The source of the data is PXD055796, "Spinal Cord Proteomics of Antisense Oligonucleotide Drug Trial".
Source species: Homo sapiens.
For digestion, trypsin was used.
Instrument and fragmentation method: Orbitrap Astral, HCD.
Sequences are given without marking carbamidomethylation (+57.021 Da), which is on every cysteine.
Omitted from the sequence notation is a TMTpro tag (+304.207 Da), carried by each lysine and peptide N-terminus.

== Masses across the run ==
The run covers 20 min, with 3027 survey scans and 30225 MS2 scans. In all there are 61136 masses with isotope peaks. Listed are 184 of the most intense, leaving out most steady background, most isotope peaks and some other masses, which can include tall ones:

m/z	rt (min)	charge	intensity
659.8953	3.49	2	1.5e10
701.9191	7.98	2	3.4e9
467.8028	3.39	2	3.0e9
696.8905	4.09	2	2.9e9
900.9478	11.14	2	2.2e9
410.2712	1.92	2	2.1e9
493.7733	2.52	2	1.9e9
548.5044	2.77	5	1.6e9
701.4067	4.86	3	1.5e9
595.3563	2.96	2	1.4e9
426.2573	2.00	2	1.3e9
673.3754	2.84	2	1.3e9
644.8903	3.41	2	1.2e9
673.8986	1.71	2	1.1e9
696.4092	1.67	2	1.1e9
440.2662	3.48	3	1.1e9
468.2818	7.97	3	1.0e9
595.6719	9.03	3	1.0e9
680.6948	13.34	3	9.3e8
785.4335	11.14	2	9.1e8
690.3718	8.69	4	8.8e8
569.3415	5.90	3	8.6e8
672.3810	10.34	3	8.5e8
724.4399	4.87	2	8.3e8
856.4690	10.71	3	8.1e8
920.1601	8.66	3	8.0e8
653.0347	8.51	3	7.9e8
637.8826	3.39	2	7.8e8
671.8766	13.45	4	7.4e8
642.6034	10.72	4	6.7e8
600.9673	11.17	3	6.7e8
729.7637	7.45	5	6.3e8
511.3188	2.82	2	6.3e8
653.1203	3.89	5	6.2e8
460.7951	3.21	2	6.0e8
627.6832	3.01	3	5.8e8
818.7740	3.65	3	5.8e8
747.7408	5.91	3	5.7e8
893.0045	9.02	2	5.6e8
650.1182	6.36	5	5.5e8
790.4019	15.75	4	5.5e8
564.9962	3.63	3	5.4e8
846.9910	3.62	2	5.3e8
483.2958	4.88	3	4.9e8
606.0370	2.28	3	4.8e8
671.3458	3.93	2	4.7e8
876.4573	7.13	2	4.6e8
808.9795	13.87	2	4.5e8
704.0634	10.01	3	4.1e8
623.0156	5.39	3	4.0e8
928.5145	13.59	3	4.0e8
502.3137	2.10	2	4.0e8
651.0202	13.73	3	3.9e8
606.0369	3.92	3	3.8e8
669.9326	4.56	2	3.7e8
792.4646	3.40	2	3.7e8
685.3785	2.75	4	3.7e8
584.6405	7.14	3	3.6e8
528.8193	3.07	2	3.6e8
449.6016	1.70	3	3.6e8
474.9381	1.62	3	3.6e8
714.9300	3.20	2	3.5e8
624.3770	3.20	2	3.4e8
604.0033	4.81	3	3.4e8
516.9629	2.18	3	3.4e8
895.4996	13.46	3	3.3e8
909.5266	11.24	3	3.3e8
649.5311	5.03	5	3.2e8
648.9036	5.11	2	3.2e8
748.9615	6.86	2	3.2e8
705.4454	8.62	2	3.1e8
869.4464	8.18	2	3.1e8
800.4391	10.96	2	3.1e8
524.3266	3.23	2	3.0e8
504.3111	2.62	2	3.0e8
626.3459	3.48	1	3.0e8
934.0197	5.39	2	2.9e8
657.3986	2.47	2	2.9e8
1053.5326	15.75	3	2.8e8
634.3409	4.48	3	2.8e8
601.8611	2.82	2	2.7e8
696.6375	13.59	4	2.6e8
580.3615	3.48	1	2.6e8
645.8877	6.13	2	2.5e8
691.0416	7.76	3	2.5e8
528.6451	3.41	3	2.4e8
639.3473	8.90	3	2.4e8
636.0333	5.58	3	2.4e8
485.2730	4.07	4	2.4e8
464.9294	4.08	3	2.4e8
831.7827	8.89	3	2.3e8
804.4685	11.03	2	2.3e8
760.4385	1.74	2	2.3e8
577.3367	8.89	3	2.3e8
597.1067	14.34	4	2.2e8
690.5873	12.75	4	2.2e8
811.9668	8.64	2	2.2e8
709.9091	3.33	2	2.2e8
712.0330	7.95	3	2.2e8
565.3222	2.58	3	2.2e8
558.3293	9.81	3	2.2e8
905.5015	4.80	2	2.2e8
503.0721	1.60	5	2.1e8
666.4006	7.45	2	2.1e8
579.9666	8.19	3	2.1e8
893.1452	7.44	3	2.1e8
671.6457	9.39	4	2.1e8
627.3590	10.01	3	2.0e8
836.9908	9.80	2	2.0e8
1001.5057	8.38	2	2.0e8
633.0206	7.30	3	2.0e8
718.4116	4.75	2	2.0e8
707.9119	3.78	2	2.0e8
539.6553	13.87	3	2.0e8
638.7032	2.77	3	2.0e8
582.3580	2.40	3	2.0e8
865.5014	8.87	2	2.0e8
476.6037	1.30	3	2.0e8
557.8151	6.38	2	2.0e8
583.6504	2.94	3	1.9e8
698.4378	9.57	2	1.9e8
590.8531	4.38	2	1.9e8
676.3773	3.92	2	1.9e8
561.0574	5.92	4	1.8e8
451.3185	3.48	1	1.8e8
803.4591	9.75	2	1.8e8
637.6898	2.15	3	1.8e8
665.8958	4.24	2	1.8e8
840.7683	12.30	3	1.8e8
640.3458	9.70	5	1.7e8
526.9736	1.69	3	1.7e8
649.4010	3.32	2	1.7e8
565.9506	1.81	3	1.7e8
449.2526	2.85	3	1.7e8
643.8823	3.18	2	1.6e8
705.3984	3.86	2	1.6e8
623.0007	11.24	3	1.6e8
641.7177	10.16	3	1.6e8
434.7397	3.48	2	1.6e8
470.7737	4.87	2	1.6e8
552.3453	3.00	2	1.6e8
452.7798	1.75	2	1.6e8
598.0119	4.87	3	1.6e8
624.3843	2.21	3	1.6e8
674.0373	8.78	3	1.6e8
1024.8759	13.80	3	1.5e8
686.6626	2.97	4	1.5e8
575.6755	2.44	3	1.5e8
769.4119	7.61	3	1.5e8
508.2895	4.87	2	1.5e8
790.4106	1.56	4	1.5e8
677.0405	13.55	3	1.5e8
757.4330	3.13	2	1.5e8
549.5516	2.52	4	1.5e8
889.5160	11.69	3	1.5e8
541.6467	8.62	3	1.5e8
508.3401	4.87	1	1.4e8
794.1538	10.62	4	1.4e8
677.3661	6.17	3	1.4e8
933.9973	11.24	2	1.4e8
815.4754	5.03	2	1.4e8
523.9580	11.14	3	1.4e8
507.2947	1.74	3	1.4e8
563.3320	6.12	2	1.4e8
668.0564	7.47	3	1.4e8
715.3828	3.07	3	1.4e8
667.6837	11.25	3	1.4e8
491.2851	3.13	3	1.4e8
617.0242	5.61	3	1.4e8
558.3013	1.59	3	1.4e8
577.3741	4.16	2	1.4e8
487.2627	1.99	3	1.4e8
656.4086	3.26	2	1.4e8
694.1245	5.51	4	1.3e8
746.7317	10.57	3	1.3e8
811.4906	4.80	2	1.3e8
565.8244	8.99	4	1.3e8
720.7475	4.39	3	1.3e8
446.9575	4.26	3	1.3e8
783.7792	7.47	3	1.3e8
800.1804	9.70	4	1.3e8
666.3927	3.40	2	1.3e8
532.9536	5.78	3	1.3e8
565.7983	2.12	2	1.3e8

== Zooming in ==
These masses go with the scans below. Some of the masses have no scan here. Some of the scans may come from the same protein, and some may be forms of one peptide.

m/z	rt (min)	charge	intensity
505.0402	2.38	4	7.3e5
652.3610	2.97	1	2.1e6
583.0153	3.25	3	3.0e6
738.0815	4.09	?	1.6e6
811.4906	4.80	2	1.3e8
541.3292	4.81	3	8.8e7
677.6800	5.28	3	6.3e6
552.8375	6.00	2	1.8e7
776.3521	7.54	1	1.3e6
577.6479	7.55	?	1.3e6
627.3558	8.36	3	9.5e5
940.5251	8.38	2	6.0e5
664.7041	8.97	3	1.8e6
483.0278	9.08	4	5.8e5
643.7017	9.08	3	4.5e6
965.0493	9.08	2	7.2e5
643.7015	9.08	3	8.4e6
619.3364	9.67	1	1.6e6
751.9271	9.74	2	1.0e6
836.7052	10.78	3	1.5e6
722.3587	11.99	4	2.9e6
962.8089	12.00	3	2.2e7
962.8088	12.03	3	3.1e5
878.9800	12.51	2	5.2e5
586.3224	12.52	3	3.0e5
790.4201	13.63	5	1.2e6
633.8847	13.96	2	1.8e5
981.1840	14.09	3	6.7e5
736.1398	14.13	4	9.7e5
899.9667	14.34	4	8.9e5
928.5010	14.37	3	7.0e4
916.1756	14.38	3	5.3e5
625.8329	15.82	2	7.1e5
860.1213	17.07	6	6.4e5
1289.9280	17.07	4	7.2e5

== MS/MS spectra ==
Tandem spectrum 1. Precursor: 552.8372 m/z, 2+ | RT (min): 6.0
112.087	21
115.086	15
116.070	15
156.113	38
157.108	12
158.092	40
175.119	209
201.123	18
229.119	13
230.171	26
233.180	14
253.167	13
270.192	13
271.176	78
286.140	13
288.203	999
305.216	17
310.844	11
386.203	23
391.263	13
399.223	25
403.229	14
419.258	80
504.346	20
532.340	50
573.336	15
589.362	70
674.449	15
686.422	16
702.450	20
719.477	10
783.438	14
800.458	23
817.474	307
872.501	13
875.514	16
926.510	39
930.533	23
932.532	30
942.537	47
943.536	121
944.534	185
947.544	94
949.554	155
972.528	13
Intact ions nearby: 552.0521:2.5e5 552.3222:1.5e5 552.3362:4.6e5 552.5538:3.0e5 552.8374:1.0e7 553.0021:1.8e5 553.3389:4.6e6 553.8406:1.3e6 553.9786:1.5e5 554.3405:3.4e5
Labelled peaks:
288.203: y2
817.474: b5
175.119: y1
419.258: b1
271.176: y2-NH3
589.362: b3
532.340: b2
158.092: y1-NH3
399.223: LGLD internal
386.203: y3-NH3
112.087: Imm-R-NH3
702.450: b4
504.346: a2
201.123: LD-CO internal
305.216: tag ion
686.422: y6
674.449: a4
573.336: y5
403.229: y3
229.119: LD internal
286.140: GLD internal
270.192: y2-H2O
391.263: a1
157.108: y1-H2O
Best match: NLGLDLR [confident]

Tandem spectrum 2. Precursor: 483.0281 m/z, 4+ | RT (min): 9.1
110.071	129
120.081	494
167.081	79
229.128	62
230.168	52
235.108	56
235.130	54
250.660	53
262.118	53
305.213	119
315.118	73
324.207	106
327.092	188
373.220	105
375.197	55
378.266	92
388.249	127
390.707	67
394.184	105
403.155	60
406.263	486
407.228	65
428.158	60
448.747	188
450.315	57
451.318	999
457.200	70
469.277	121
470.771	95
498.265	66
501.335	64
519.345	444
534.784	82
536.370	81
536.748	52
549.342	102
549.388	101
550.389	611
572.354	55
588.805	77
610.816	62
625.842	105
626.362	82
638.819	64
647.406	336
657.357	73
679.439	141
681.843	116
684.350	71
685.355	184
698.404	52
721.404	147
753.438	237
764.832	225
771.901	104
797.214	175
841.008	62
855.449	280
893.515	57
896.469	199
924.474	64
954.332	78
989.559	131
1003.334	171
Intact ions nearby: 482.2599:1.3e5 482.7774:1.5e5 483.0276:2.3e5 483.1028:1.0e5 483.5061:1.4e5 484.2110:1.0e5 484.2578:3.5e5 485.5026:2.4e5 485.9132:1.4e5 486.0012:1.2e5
Labelled peaks:
451.318: y1
550.389: y2
120.081: Imm-F
406.263: b1
519.345: b2
647.406: b3
679.439: y3
989.559: b6
305.213: tag ion
470.771: y5^2
378.266: a1
501.335: b2-H2O
262.118: NF internal
Best match: TLQLDNNFEVK [confident]

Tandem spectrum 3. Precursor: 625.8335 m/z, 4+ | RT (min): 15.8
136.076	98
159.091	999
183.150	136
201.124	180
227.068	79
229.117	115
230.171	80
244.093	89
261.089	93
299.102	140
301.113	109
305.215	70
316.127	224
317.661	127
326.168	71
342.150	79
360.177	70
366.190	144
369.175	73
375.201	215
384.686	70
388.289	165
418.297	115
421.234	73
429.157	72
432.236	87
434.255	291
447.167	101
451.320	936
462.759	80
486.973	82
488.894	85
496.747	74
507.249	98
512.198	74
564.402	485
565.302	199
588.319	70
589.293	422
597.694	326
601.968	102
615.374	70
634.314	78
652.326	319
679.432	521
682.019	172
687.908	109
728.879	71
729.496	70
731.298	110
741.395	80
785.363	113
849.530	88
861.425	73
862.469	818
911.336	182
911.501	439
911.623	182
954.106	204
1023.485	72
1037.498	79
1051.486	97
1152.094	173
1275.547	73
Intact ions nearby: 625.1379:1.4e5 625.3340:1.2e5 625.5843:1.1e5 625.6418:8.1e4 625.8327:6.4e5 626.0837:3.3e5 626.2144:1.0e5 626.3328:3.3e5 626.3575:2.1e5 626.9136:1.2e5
Labelled peaks:
159.091: Imm-W
451.320: y1
862.469: b5
679.432: y3
564.402: y2
652.326: b3
434.255: b1
316.127: WE internal
565.302: b2
201.124: ID-CO internal
229.117: ID internal
301.113: QDG internal
447.167: WEM internal
261.089: EM internal
244.093: QD internal
849.530: y5
634.314: b3-H2O
429.157: WEM-H2O internal
305.215: tag ion
Best match: EMSPLWEMVQDGIDLK picked at isotope +1 [confident]

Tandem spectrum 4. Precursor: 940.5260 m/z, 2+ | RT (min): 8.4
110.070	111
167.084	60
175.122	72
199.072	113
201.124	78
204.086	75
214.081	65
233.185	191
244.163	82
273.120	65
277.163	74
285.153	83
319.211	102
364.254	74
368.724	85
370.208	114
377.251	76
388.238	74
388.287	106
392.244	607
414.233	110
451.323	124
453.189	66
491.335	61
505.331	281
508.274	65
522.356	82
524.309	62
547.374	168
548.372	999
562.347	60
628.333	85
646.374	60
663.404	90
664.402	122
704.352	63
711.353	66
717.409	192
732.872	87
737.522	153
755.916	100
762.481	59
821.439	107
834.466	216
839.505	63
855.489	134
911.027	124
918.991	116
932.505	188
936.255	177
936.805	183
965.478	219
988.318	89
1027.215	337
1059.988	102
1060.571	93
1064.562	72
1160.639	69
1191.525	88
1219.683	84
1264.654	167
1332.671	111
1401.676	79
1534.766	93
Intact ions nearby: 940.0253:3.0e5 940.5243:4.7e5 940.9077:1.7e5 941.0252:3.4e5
Labelled peaks:
548.372: y2
392.244: b1
505.331: b2
834.466: y5
717.409: b4
451.323: y1
1332.671: b10
663.404: y3
364.254: a1
1064.562: y7
1160.639: b8
646.374: y3-NH3
Best match: SLPDVVMNGDPK [confident]

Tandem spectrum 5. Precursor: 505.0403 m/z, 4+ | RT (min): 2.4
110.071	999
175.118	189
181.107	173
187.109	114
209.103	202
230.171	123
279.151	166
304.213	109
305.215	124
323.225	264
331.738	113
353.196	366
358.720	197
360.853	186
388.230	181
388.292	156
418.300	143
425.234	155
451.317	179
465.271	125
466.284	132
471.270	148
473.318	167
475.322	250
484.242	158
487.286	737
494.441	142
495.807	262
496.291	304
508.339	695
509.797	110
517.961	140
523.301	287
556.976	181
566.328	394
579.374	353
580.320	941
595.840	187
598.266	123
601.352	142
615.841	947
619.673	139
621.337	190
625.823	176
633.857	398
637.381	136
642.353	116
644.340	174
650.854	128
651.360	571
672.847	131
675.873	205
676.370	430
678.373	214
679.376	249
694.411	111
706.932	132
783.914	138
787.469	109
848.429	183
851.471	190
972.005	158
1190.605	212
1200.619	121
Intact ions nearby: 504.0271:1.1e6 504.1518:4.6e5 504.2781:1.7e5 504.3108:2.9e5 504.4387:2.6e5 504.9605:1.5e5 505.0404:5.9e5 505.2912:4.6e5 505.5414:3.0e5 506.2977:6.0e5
Labelled peaks:
110.071: Imm-H
615.841: b8^2
580.320: b7^2
508.339: y2
651.360: b9^2
353.196: b3^2
579.374: y3
523.301: b6^2
358.720: y4^2
451.317: y1
783.914: b12^2
466.284: b5^2
305.215: tag ion
642.353: b9-H2O^2
787.469: y5
Best match: REDLLNNAAHAGK [confident]

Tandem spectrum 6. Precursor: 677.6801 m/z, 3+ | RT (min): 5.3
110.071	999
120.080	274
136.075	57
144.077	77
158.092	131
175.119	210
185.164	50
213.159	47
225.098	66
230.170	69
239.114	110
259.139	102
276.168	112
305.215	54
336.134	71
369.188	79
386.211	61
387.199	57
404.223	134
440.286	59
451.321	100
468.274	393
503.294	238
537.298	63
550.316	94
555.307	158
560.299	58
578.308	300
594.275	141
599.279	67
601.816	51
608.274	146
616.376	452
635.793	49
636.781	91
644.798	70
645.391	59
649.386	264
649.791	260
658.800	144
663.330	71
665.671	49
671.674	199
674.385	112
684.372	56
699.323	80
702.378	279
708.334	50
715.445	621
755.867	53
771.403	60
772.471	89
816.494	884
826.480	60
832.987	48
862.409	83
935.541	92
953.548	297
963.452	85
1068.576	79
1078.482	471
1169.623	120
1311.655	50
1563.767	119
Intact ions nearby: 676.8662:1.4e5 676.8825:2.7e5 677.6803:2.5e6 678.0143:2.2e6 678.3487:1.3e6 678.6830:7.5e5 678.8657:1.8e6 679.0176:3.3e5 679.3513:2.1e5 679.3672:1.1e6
Labelled peaks:
110.071: Imm-H
816.494: y7
715.445: y6
1078.482: b6
616.376: y5
468.274: b1
953.548: y8
702.378: b3
120.080: Imm-F
649.791: b8-H2O^2
503.294: y4
175.119: y1
671.674: p-H2O^3
555.307: b2
608.274: b7^2
658.800: b8^2
404.223: y3
158.092: y1-NH3
1169.623: y10
1563.767: y13
276.168: y2
674.385: a3
239.114: HT internal
259.139: y2-NH3
935.541: y8-H2O
963.452: b5
862.409: b4
699.323: b9-H2O^2
1068.576: y9
599.279: b7-H2O^2
537.298: b2-H2O
386.211: y3-H2O
440.286: a1
136.075: Imm-Y
387.199: y3-NH3
684.372: b3-H2O
305.215: tag ion
755.867: b10-H2O^2
185.164: VL-CO internal
708.334: b9^2
1311.655: y11-H2O
213.159: VL internal
Best match: YSFCTDHTVLVQTR [confident]

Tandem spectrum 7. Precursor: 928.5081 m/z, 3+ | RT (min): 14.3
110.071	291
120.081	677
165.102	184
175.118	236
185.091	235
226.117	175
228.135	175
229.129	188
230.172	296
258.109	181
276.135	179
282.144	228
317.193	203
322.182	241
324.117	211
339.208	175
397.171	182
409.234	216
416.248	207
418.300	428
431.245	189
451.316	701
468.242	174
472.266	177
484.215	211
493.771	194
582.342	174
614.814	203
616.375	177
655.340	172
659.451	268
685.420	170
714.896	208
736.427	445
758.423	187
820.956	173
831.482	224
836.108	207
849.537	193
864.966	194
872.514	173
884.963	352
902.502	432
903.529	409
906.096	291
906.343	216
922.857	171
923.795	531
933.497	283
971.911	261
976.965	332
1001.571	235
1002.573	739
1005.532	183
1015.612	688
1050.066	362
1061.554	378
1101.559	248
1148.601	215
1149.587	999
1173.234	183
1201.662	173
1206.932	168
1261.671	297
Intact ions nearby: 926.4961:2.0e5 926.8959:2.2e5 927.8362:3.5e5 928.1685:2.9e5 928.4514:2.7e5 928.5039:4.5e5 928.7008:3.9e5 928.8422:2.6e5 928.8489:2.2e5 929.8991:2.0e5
Labelled peaks:
1015.612: b7
120.081: Imm-F
418.300: b1
1061.554: y11
1261.671: y13
933.497: y9
659.451: b3
175.118: y1
831.482: b5
1148.601: y12
317.193: y3
493.771: y10-H2O^2
229.129: y2-NH3
258.109: GAE internal
616.375: y6
Best match: IIQN(+0.98)GAIFQETLSGAESTSLVAAR picked at isotope +2 [leaning]

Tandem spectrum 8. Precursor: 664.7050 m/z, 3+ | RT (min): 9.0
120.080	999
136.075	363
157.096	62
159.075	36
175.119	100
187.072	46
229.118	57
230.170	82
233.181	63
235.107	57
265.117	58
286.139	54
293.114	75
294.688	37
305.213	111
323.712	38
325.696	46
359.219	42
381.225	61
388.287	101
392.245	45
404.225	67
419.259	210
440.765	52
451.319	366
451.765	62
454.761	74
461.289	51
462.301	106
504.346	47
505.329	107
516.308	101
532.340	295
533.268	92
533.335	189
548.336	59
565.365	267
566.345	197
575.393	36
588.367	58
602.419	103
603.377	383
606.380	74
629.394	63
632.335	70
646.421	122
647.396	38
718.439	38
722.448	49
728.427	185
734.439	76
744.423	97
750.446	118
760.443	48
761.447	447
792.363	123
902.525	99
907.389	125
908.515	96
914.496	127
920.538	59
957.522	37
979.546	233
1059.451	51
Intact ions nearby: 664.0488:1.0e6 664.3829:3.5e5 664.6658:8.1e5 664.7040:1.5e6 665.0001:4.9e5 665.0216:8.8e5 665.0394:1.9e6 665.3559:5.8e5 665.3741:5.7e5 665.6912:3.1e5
Labelled peaks:
120.080: Imm-F
761.447: b4
451.319: y1
136.075: Imm-Y
565.365: y2
979.546: b6
533.335: b2
728.427: y3
914.496: y5
646.421: b3
305.213: tag ion
462.301: b1
516.308: b2-NH3
744.423: b4-NH3
908.515: b5
293.114: EY internal
454.761: b5^2
629.394: b3-NH3
157.096: VG internal
381.225: b4^2
548.336: y2-NH3
265.117: EY-CO internal
229.118: LD internal
286.139: VGE internal
187.072: GE internal
323.712: b3^2
159.075: GE-CO internal
Best match: R(+0.98)ALDFAVGEYNK [fairly confident]

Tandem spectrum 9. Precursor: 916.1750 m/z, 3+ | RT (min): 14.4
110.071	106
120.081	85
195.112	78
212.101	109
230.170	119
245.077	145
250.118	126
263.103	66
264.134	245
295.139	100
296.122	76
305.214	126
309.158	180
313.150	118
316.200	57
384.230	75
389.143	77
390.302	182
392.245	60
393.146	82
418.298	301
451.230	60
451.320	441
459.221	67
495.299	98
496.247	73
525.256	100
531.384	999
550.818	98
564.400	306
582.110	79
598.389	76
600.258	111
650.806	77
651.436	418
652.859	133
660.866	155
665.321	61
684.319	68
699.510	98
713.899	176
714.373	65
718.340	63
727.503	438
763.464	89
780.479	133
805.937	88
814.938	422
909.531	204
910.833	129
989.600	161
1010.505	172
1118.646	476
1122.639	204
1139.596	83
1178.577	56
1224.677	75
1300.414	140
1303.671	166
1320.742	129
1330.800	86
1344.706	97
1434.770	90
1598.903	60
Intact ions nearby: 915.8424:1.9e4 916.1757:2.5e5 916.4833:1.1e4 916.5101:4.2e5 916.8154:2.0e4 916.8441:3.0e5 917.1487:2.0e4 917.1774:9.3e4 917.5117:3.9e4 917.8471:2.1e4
Labelled peaks:
531.384: b2
1118.646: b7
451.320: y1
727.503: b4
814.938: y12^2
651.436: y3
564.400: y2
418.298: b1
1122.639: y7
909.531: y5
390.302: a1
309.158: PPN internal
1010.505: y15^2
989.600: b6
660.866: y9^2
245.077: DE internal
780.479: y4
1320.742: y9
305.214: tag ion
313.150: NPT internal
212.101: PN internal
295.139: NPT-H2O internal
699.510: a4
1434.770: y10
763.464: y4-NH3
805.937: y12-H2O^2
120.081: Imm-F
195.112: PP internal
459.221: PVFD internal
263.103: FD internal
Best match: ILPVFDEPPNPTNVEESLK [confident]

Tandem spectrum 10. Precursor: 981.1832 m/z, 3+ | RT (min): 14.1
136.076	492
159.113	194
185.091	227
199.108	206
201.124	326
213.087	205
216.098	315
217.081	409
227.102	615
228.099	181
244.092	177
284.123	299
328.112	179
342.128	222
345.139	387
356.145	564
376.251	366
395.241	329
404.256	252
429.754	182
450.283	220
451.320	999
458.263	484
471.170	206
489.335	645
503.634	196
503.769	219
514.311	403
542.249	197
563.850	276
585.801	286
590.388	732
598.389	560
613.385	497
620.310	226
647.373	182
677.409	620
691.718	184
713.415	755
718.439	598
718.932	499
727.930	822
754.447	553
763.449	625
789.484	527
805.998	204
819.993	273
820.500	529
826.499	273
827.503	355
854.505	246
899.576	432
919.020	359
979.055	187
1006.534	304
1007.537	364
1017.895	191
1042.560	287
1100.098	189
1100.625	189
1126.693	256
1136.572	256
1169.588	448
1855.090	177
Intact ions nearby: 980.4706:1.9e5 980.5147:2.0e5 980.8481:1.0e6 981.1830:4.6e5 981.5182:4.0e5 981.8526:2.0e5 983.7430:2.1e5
Labelled peaks:
451.320: y1
713.415: y3
590.388: b3
489.335: b2
718.439: b4
598.389: y2
789.484: b5
136.076: Imm-Y
1169.588: b8
376.251: b1
1007.537: b7+i
827.503: y4+i
1006.534: b7
826.499: y4
Best match: ALTQACGYSEAETLTNVLDFK picked at isotope +2 [confident]

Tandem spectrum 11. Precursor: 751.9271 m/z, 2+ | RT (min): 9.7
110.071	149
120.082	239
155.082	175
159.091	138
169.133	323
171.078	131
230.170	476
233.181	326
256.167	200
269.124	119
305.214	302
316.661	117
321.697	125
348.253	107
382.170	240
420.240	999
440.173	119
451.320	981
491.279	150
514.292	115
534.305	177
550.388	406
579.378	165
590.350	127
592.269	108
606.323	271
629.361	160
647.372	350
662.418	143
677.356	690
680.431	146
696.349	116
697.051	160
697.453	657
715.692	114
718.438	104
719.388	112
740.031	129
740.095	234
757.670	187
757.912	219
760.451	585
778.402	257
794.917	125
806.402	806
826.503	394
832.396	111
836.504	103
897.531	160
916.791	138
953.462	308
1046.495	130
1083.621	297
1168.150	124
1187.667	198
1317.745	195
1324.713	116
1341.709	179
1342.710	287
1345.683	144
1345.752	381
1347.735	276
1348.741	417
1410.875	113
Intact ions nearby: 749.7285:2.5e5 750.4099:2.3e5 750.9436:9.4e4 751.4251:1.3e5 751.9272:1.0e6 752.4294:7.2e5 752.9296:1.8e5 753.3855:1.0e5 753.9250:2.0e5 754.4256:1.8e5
Labelled peaks:
420.240: b1
451.320: y1
806.402: b4
677.356: b3
697.453: y3
550.388: y2
826.503: y4
953.462: b5
305.214: tag ion
1083.621: y6
606.323: b2
778.402: a4
120.082: Imm-F
897.531: y5
680.431: y3-NH3
159.091: Imm-W
Best match: DWAEFVK [confident]

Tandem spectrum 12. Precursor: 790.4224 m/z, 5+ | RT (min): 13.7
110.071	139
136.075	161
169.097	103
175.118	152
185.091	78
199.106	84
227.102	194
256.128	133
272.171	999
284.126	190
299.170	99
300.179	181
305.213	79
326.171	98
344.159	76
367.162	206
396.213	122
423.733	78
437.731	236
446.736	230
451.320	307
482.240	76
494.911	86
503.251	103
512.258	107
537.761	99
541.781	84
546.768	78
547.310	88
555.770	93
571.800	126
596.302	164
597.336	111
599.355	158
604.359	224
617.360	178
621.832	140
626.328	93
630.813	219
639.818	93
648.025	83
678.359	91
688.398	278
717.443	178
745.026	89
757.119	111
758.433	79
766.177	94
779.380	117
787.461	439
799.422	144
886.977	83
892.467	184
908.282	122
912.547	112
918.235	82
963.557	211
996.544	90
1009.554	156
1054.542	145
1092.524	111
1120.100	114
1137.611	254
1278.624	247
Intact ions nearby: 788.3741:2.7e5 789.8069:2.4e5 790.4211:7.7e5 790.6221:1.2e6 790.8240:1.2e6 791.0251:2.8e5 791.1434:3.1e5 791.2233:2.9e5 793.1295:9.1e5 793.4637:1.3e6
Labelled peaks:
272.171: y2
787.461: b5
688.398: b4
617.360: b3
136.075: Imm-Y
599.355: b3-H2O
175.118: y1
1054.542: y30^3
799.422: y7
1120.100: y20^2
597.336: y5
299.170: y5^2
326.171: PEV internal
305.213: tag ion
Best match: PQSAVPADTAAAPEVGPVLRPLYMDVQATTPLDPR [tentative]

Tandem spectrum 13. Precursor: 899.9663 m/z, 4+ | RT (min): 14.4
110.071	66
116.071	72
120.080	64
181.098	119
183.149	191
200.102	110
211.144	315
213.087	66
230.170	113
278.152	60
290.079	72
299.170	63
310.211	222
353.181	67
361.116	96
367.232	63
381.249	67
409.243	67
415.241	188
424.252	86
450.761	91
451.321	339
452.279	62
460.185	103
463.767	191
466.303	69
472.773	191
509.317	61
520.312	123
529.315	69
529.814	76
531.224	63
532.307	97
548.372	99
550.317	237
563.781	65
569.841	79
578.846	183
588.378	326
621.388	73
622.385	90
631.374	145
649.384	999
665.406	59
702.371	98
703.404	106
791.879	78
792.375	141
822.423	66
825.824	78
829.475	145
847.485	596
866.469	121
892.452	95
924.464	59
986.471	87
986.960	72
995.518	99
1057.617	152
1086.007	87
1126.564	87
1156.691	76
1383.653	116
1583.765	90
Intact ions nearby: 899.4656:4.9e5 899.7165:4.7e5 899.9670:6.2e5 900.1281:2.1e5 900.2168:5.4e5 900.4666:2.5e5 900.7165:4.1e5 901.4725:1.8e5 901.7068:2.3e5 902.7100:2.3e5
Labelled peaks:
649.384: b4
847.485: b6
451.321: y1
588.378: y2
211.144: PL internal
550.317: b3
310.211: PLV internal
183.149: PL-CO internal
1057.617: b8
631.374: b4-H2O
829.475: b6-H2O
792.375: y10^2+i
866.469: y4
1383.653: y8
200.102: AQ internal
703.404: y3
460.185: ACEV internal
995.518: y5
532.307: b3-H2O
361.116: ACE internal
791.879: y10^2
1156.691: b9
621.388: a4
290.079: CE internal
466.303: PLVVG internal
409.243: PTPL internal
110.071: Imm-H
563.781: y6^2
299.170: VAQ internal
Best match: SGTVPTPLVVGLGAACEVAQQEMEYDHK picked at isotope +2 [fairly confident]

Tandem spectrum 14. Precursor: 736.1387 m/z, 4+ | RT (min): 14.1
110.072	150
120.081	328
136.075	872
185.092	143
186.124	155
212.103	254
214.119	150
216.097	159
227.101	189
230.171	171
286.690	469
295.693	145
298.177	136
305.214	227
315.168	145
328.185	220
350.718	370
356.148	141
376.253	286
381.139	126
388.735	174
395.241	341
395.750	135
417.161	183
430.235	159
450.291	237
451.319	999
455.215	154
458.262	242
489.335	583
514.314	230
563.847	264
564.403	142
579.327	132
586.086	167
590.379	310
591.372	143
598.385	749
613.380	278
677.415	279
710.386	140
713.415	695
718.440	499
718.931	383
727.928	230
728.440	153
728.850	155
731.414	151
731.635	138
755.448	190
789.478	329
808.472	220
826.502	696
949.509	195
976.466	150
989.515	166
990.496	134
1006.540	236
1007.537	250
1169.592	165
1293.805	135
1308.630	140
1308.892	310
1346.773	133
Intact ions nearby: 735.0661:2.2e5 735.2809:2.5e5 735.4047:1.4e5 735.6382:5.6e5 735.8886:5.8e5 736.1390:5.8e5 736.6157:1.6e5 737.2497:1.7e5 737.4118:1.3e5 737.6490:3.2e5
Labelled peaks:
451.319: y1
136.075: Imm-Y
598.385: y2
826.502: y4
713.415: y3
489.335: b2
718.440: b4
789.478: b5
120.081: Imm-F
590.379: b3
376.253: b1
1007.537: b7+i
1006.540: b7
305.214: tag ion
328.185: VLD internal
949.509: b6
417.161: SEAE internal
1169.592: b8
216.097: TN internal
186.124: NV-CO internal
214.119: NV internal
315.168: TNV internal
Best match: ALTQACGYSEAETLTNVLDFK picked at isotope +2 [confident]

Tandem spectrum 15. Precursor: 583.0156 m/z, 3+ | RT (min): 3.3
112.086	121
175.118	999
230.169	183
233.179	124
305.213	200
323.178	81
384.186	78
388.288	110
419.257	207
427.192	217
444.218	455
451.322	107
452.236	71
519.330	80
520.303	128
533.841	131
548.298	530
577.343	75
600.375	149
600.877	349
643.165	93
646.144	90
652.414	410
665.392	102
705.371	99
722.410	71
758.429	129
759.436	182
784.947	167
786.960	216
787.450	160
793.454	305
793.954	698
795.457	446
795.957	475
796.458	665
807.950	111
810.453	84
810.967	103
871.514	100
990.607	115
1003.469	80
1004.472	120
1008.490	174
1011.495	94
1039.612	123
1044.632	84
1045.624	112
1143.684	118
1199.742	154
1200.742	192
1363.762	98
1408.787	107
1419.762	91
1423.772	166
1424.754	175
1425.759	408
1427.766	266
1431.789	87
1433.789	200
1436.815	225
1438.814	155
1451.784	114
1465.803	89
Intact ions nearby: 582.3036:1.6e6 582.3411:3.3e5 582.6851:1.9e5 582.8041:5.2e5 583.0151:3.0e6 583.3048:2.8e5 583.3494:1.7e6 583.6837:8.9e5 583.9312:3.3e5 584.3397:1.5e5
Labelled peaks:
175.118: y1
548.298: b2
444.218: y4
652.414: b6^2
427.192: y4-NH3
786.960: b9^2
419.257: b1
305.213: tag ion
1200.742: y8+i
1199.742: y8
600.375: y8^2
758.429: b4
520.303: a2
112.086: Imm-R-NH3
871.514: b5
577.343: p-NH3^3
Best match: NEPLLKPGDR [confident]

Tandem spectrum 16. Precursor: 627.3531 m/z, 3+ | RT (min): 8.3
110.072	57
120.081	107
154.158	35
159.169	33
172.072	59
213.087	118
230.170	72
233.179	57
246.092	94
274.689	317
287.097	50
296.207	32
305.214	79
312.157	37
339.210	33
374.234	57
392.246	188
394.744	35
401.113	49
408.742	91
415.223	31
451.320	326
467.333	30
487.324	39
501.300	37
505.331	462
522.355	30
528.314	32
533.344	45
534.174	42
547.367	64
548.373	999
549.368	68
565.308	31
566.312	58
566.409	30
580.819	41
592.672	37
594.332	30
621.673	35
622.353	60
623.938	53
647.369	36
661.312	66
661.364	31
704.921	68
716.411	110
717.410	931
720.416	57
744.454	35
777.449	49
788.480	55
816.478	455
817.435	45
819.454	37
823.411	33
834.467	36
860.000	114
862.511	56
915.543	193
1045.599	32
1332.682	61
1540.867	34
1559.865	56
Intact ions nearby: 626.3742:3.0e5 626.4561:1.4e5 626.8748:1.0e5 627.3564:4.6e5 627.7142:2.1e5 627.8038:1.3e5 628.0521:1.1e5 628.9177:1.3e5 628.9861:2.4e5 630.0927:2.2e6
The same neutral mass as scan 4, at another charge and at about the same time. Recurring here: scan 4's b1, b2, b4, b10, y1, y2 and y5.
Labelled peaks:
548.373: y2
717.410: b4
505.331: b2
816.478: b5
451.320: y1
274.689: y2^2
915.543: b6
392.246: b1
213.087: PD internal
246.092: MN internal
305.214: tag ion
1332.682: b10
172.072: NG internal
720.416: y4
788.480: a5
287.097: NGD internal
817.435: y5-NH3
487.324: b2-H2O
312.157: PDV internal
834.467: y5
621.673: p-NH3^3
Best match: SLPDVVMNGDPK [confident]

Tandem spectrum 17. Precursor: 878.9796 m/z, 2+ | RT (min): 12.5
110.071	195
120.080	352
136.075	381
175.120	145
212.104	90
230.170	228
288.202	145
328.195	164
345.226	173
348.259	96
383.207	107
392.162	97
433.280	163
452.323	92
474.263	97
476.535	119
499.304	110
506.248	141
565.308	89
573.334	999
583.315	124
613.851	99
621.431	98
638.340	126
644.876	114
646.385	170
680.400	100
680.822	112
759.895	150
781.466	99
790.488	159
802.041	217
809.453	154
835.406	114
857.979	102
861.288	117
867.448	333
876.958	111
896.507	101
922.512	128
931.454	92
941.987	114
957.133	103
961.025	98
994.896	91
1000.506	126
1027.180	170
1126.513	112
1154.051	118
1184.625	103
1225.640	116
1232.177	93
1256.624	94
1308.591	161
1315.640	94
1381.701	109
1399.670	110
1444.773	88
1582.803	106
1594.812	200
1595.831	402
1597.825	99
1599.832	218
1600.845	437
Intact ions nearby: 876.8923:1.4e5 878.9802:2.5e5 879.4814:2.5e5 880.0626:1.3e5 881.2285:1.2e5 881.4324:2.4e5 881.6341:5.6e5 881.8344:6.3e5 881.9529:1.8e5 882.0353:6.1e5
Labelled peaks:
573.334: y5
136.075: Imm-Y
120.080: Imm-F
345.226: y3
646.385: b4
328.195: y3-NH3
433.280: b2
809.453: b5
175.120: y1
1225.640: y10
1381.701: y12
1184.625: b8
474.263: y4
348.259: a1
Best match: AGVNYFLDVELGR [confident]

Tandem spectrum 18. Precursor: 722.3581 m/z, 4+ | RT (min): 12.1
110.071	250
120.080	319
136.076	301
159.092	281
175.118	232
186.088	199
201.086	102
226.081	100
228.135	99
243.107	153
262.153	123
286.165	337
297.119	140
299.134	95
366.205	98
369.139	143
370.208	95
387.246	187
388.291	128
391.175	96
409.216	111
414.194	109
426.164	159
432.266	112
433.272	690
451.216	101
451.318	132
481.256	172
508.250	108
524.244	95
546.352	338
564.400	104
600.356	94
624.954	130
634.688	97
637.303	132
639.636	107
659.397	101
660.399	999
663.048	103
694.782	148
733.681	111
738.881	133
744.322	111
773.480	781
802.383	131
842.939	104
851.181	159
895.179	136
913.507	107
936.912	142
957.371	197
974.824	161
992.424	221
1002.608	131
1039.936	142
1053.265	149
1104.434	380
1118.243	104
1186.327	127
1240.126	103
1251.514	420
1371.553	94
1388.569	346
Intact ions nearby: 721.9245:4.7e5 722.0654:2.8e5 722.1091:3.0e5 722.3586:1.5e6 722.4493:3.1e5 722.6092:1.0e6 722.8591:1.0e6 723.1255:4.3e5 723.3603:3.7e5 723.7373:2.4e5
Labelled peaks:
660.399: b3
773.480: b4
433.272: b1
1251.514: y9
1104.434: y8
1388.569: y10
546.352: b2
120.080: Imm-F
136.076: Imm-Y
110.071: Imm-H
175.118: y1
992.424: y16-NH3^2
186.088: NA internal
957.371: y7
243.107: QN internal
694.782: y10^2
936.912: y15^2
262.153: y2
744.322: y11^2
201.086: AE internal
228.135: LN internal
1371.553: y10-NH3
Best match: QLNIIQNAEAVHFFCNYEESR [confident]

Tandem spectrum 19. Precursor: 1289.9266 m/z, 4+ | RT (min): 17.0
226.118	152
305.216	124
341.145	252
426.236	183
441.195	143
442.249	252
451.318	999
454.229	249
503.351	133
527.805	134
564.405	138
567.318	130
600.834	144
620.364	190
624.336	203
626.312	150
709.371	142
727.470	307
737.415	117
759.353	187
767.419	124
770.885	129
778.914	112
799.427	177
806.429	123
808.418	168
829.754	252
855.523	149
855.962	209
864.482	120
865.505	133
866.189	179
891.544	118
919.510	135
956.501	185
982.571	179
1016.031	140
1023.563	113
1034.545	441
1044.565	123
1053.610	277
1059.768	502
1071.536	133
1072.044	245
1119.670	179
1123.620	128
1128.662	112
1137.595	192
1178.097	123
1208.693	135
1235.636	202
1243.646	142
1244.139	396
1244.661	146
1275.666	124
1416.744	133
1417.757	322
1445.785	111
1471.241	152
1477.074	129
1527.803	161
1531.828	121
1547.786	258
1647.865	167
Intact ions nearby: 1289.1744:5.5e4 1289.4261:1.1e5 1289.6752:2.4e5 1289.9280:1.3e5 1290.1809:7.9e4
Labelled peaks:
451.318: y1
1244.139: b20^2+i
1417.757: y9-NH3
727.470: y3
1053.610: b7
442.249: b5^2
341.145: PQD internal
454.229: PQDI internal
1072.044: b17-NH3^2
855.962: b13-NH3^2
624.336: PQDILG internal
956.501: b15-H2O^2
982.571: b6
799.427: b12-NH3^2
1647.865: y26-NH3^2
855.523: y4
600.834: b8^2
1243.646: b20^2
709.371: y9-NH3^2
1016.031: b16^2
564.405: y2
1071.536: b17-H2O^2
1416.744: b10
503.351: b2
567.318: PQDIL internal
305.216: tag ion
1531.828: y10
864.482: b13^2
Best match: VVHQDVAFTDPTLDSTEINVPQDILGIWVDPIDSTYQYIK picked at isotope +3 [fairly confident]

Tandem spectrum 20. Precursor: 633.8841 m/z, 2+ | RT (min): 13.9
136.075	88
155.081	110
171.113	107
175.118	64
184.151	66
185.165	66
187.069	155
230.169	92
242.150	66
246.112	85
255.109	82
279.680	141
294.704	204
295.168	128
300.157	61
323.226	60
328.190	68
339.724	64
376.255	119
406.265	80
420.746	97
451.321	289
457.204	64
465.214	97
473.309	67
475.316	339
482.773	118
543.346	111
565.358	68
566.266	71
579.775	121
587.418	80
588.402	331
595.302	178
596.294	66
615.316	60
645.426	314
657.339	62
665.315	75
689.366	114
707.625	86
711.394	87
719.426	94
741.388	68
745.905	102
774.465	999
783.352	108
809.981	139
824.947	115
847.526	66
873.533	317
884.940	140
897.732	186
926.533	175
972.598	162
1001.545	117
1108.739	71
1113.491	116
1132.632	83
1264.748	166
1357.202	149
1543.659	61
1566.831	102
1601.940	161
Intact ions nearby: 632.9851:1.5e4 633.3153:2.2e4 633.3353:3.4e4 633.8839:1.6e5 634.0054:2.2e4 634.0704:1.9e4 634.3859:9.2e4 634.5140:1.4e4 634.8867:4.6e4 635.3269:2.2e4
Labelled peaks:
774.465: b5
475.316: b2
588.402: b3
873.533: b6
645.426: b4
972.598: b7
295.168: y2
376.255: b1
136.075: Imm-Y
300.157: LGE internal
Best match: AVLGEVVLY [confident]

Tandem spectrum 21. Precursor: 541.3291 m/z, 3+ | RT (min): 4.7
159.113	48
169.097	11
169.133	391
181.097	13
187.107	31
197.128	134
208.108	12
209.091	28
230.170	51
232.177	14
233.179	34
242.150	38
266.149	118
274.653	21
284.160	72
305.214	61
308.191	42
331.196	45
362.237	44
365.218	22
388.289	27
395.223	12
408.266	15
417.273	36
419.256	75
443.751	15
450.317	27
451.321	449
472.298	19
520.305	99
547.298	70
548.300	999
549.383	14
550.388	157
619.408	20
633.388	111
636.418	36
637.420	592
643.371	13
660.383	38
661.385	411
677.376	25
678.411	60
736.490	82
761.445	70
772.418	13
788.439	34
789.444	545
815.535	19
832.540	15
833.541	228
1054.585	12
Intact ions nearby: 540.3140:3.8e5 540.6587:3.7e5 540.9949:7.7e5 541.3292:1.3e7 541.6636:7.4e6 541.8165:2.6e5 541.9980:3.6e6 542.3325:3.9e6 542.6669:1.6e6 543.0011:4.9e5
Labelled peaks:
548.300: b3
637.420: y3
789.444: b5
451.321: y1
661.385: b4
169.133: PV-CO internal
833.541: y5
550.388: y2
197.128: PV internal
266.149: PVS-H2O internal
633.388: a4
520.305: a3
736.490: y4
419.256: b2
284.160: PVS internal
761.445: a5
305.214: tag ion
159.113: VS-CO internal
362.237: b1
242.150: IQ internal
417.273: y5^2
187.107: VS internal
619.408: y3-H2O
815.535: y5-H2O
472.298: y6-H2O^2
408.266: y5-H2O^2
643.371: b4-H2O
772.418: b5-NH3
1054.585: b8-H2O
169.097: VS-H2O internal
Best match: GGEIQPVSVK [confident]

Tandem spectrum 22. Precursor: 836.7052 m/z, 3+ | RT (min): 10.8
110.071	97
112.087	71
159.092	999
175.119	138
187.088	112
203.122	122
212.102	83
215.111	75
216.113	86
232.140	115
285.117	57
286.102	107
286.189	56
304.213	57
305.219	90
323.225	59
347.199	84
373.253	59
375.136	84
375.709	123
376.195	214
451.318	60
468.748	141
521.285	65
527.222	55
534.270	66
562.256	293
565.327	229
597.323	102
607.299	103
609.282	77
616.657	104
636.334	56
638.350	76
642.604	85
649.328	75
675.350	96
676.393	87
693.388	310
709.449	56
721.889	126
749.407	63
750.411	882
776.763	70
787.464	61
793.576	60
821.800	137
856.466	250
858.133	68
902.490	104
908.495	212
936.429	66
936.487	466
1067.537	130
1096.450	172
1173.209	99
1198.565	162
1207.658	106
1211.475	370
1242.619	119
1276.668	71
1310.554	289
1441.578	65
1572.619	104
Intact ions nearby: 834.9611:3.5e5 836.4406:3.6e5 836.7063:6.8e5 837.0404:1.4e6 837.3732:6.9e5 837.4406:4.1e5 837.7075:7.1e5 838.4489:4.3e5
Labelled peaks:
159.092: Imm-W
750.411: b4
936.487: b5
1211.475: y11
693.388: b3
562.256: y6
1310.554: y12
565.327: b2
376.195: y4
908.495: a5
1096.450: y10
1198.565: b7
175.119: y1
1067.537: b6
232.140: y2
1572.619: y14
675.350: y7
375.136: VDC internal
215.111: y2-NH3
112.087: Imm-R-NH3
936.429: y9
1441.578: y13
Best match: PYQGWMMVDCTCLGEGSGR [confident]

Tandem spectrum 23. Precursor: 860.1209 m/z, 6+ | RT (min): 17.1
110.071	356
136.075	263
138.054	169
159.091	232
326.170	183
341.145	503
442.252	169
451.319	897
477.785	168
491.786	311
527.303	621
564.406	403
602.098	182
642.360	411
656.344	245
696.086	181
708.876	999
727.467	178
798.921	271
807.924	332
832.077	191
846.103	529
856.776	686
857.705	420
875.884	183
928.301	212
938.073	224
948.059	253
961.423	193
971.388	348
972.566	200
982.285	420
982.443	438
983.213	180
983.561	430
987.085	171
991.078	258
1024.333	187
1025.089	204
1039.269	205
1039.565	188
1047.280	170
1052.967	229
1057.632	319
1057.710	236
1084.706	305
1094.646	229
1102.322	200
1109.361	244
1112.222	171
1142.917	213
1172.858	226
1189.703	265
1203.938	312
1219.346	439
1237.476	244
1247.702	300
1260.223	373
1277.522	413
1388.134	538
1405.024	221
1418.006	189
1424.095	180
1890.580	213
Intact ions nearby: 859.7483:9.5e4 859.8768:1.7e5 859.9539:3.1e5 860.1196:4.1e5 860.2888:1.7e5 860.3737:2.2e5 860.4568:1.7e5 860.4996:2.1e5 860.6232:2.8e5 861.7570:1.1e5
Labelled peaks:
708.876: b10^2
451.319: y1
856.776: p-H2O^6
527.303: b7^2
341.145: PQD internal
642.360: b9-H2O^2
564.406: y2
110.071: Imm-H
807.924: b12^2
491.786: b6^2
798.921: b12-H2O^2
136.075: Imm-Y
159.091: Imm-W
326.170: DPI internal
727.467: y3
442.252: b5^2
Best match: VVHQDVAFTDPTLDSTEINVPQDILGIWVDPIDSTYQYIK picked at isotope +2 [tentative]

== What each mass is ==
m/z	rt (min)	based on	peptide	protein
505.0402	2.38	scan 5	REDLLNNAAHAGK	ABAT
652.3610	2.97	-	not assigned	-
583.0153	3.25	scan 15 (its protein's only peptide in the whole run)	NEPLLKPGDR	DIP2A (rests on one peptide)
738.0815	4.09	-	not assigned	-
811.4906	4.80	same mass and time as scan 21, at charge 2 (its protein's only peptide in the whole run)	GGEIQPVSVK	HSPE1 (rests on one peptide)
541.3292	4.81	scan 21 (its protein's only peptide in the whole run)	GGEIQPVSVK	HSPE1 (rests on one peptide)
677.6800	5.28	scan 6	YSFCTDHTVLVQTR	FN1
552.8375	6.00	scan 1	NLGLDLR	GLUD1 (or a close relative)
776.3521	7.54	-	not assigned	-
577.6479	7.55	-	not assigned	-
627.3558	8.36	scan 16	SLPDVVMNGDPK	NFS1
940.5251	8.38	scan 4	SLPDVVMNGDPK	NFS1
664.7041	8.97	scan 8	R(+0.98)ALDFAVGEYNK	CST3
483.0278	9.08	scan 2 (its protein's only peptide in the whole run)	TLQLDNNFEVK	PRPF19 (rests on one peptide)
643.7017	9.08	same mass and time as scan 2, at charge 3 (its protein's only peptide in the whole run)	TLQLDNNFEVK	PRPF19 (rests on one peptide)
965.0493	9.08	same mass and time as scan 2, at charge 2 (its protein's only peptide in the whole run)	TLQLDNNFEVK	PRPF19 (rests on one peptide)
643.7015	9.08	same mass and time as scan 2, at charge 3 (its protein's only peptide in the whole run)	TLQLDNNFEVK	PRPF19 (rests on one peptide)
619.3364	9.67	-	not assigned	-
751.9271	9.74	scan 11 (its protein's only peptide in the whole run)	DWAEFVK	DNAL1 (rests on one peptide)
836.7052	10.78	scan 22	PYQGWMMVDCTCLGEGSGR	FN1
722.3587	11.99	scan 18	QLNIIQNAEAVHFFCNYEESR	ABAT
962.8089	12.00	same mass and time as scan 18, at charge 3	QLNIIQNAEAVHFFCNYEESR	ABAT
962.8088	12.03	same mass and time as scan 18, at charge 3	QLNIIQNAEAVHFFCNYEESR	ABAT
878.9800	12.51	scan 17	AGVNYFLDVELGR	CST3
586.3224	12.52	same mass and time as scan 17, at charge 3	AGVNYFLDVELGR	CST3
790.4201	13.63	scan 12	PQSAVPADTAAAPEVGPVLRPLYMDVQATTPLDPR (uncertain)	NFS1, if the peptide is right
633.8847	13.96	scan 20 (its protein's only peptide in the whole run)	AVLGEVVLY	VARS1 (rests on one peptide)
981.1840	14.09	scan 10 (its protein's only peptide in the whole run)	ALTQACGYSEAETLTNVLDFK picked at isotope +2	DIP2A (rests on one peptide)
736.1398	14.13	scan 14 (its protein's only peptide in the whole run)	ALTQACGYSEAETLTNVLDFK picked at isotope +2	DIP2A (rests on one peptide)
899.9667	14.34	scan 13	SGTVPTPLVVGLGAACEVAQQEMEYDHK picked at isotope +2	NFS1
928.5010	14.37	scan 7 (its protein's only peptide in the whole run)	IIQN(+0.98)GAIFQETLSGAESTSLVAAR picked at isotope +2 (uncertain)	EPHB2, if the peptide is right (rests on one peptide)
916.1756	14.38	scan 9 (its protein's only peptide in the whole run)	ILPVFDEPPNPTNVEESLK	TMOD3 (rests on one peptide)
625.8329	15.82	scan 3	EMSPLWEMVQDGIDLK picked at isotope +1	NFS1
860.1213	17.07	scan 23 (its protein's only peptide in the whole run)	VVHQDVAFTDPTLDSTEINVPQDILGIWVDPIDSTYQYIK picked at isotope +2 (uncertain)	INPP1, if the peptide is right (rests on one peptide)
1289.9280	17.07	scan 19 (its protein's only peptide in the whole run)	VVHQDVAFTDPTLDSTEINVPQDILGIWVDPIDSTYQYIK picked at isotope +3	INPP1 (rests on one peptide)

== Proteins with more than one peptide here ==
- Scans 3, 4, 13 and 16: 3 peptides of Cysteine desulfurase (NFS1, Q9Y697). These scans cover residues 293-320, 336-347 and 435-450 of its 457 residues. Scan 12 may belong here too.
- Scans 5 and 18: 2 peptides of 4-aminobutyrate aminotransferase, mitochondrial (ABAT, P80404). These scans cover residues 61-81 and 401-413 of its 500 residues.
- Scans 6 and 22: 2 peptides of Fibronectin (FN1, P02751). These scans cover residues 204-222 and 398-411 of its 2477 residues.
- Scans 8 and 17: 2 peptides of Cystatin-C (CST3, P01034). These scans cover residues 51-62 and 84-96 of its 146 residues.
- Scans 10, 14 and 15: 2 peptides of Disco-interacting protein 2 homolog A (DIP2A, Q14689). These scans cover residues 389-398 and 538-558 of its 1571 residues.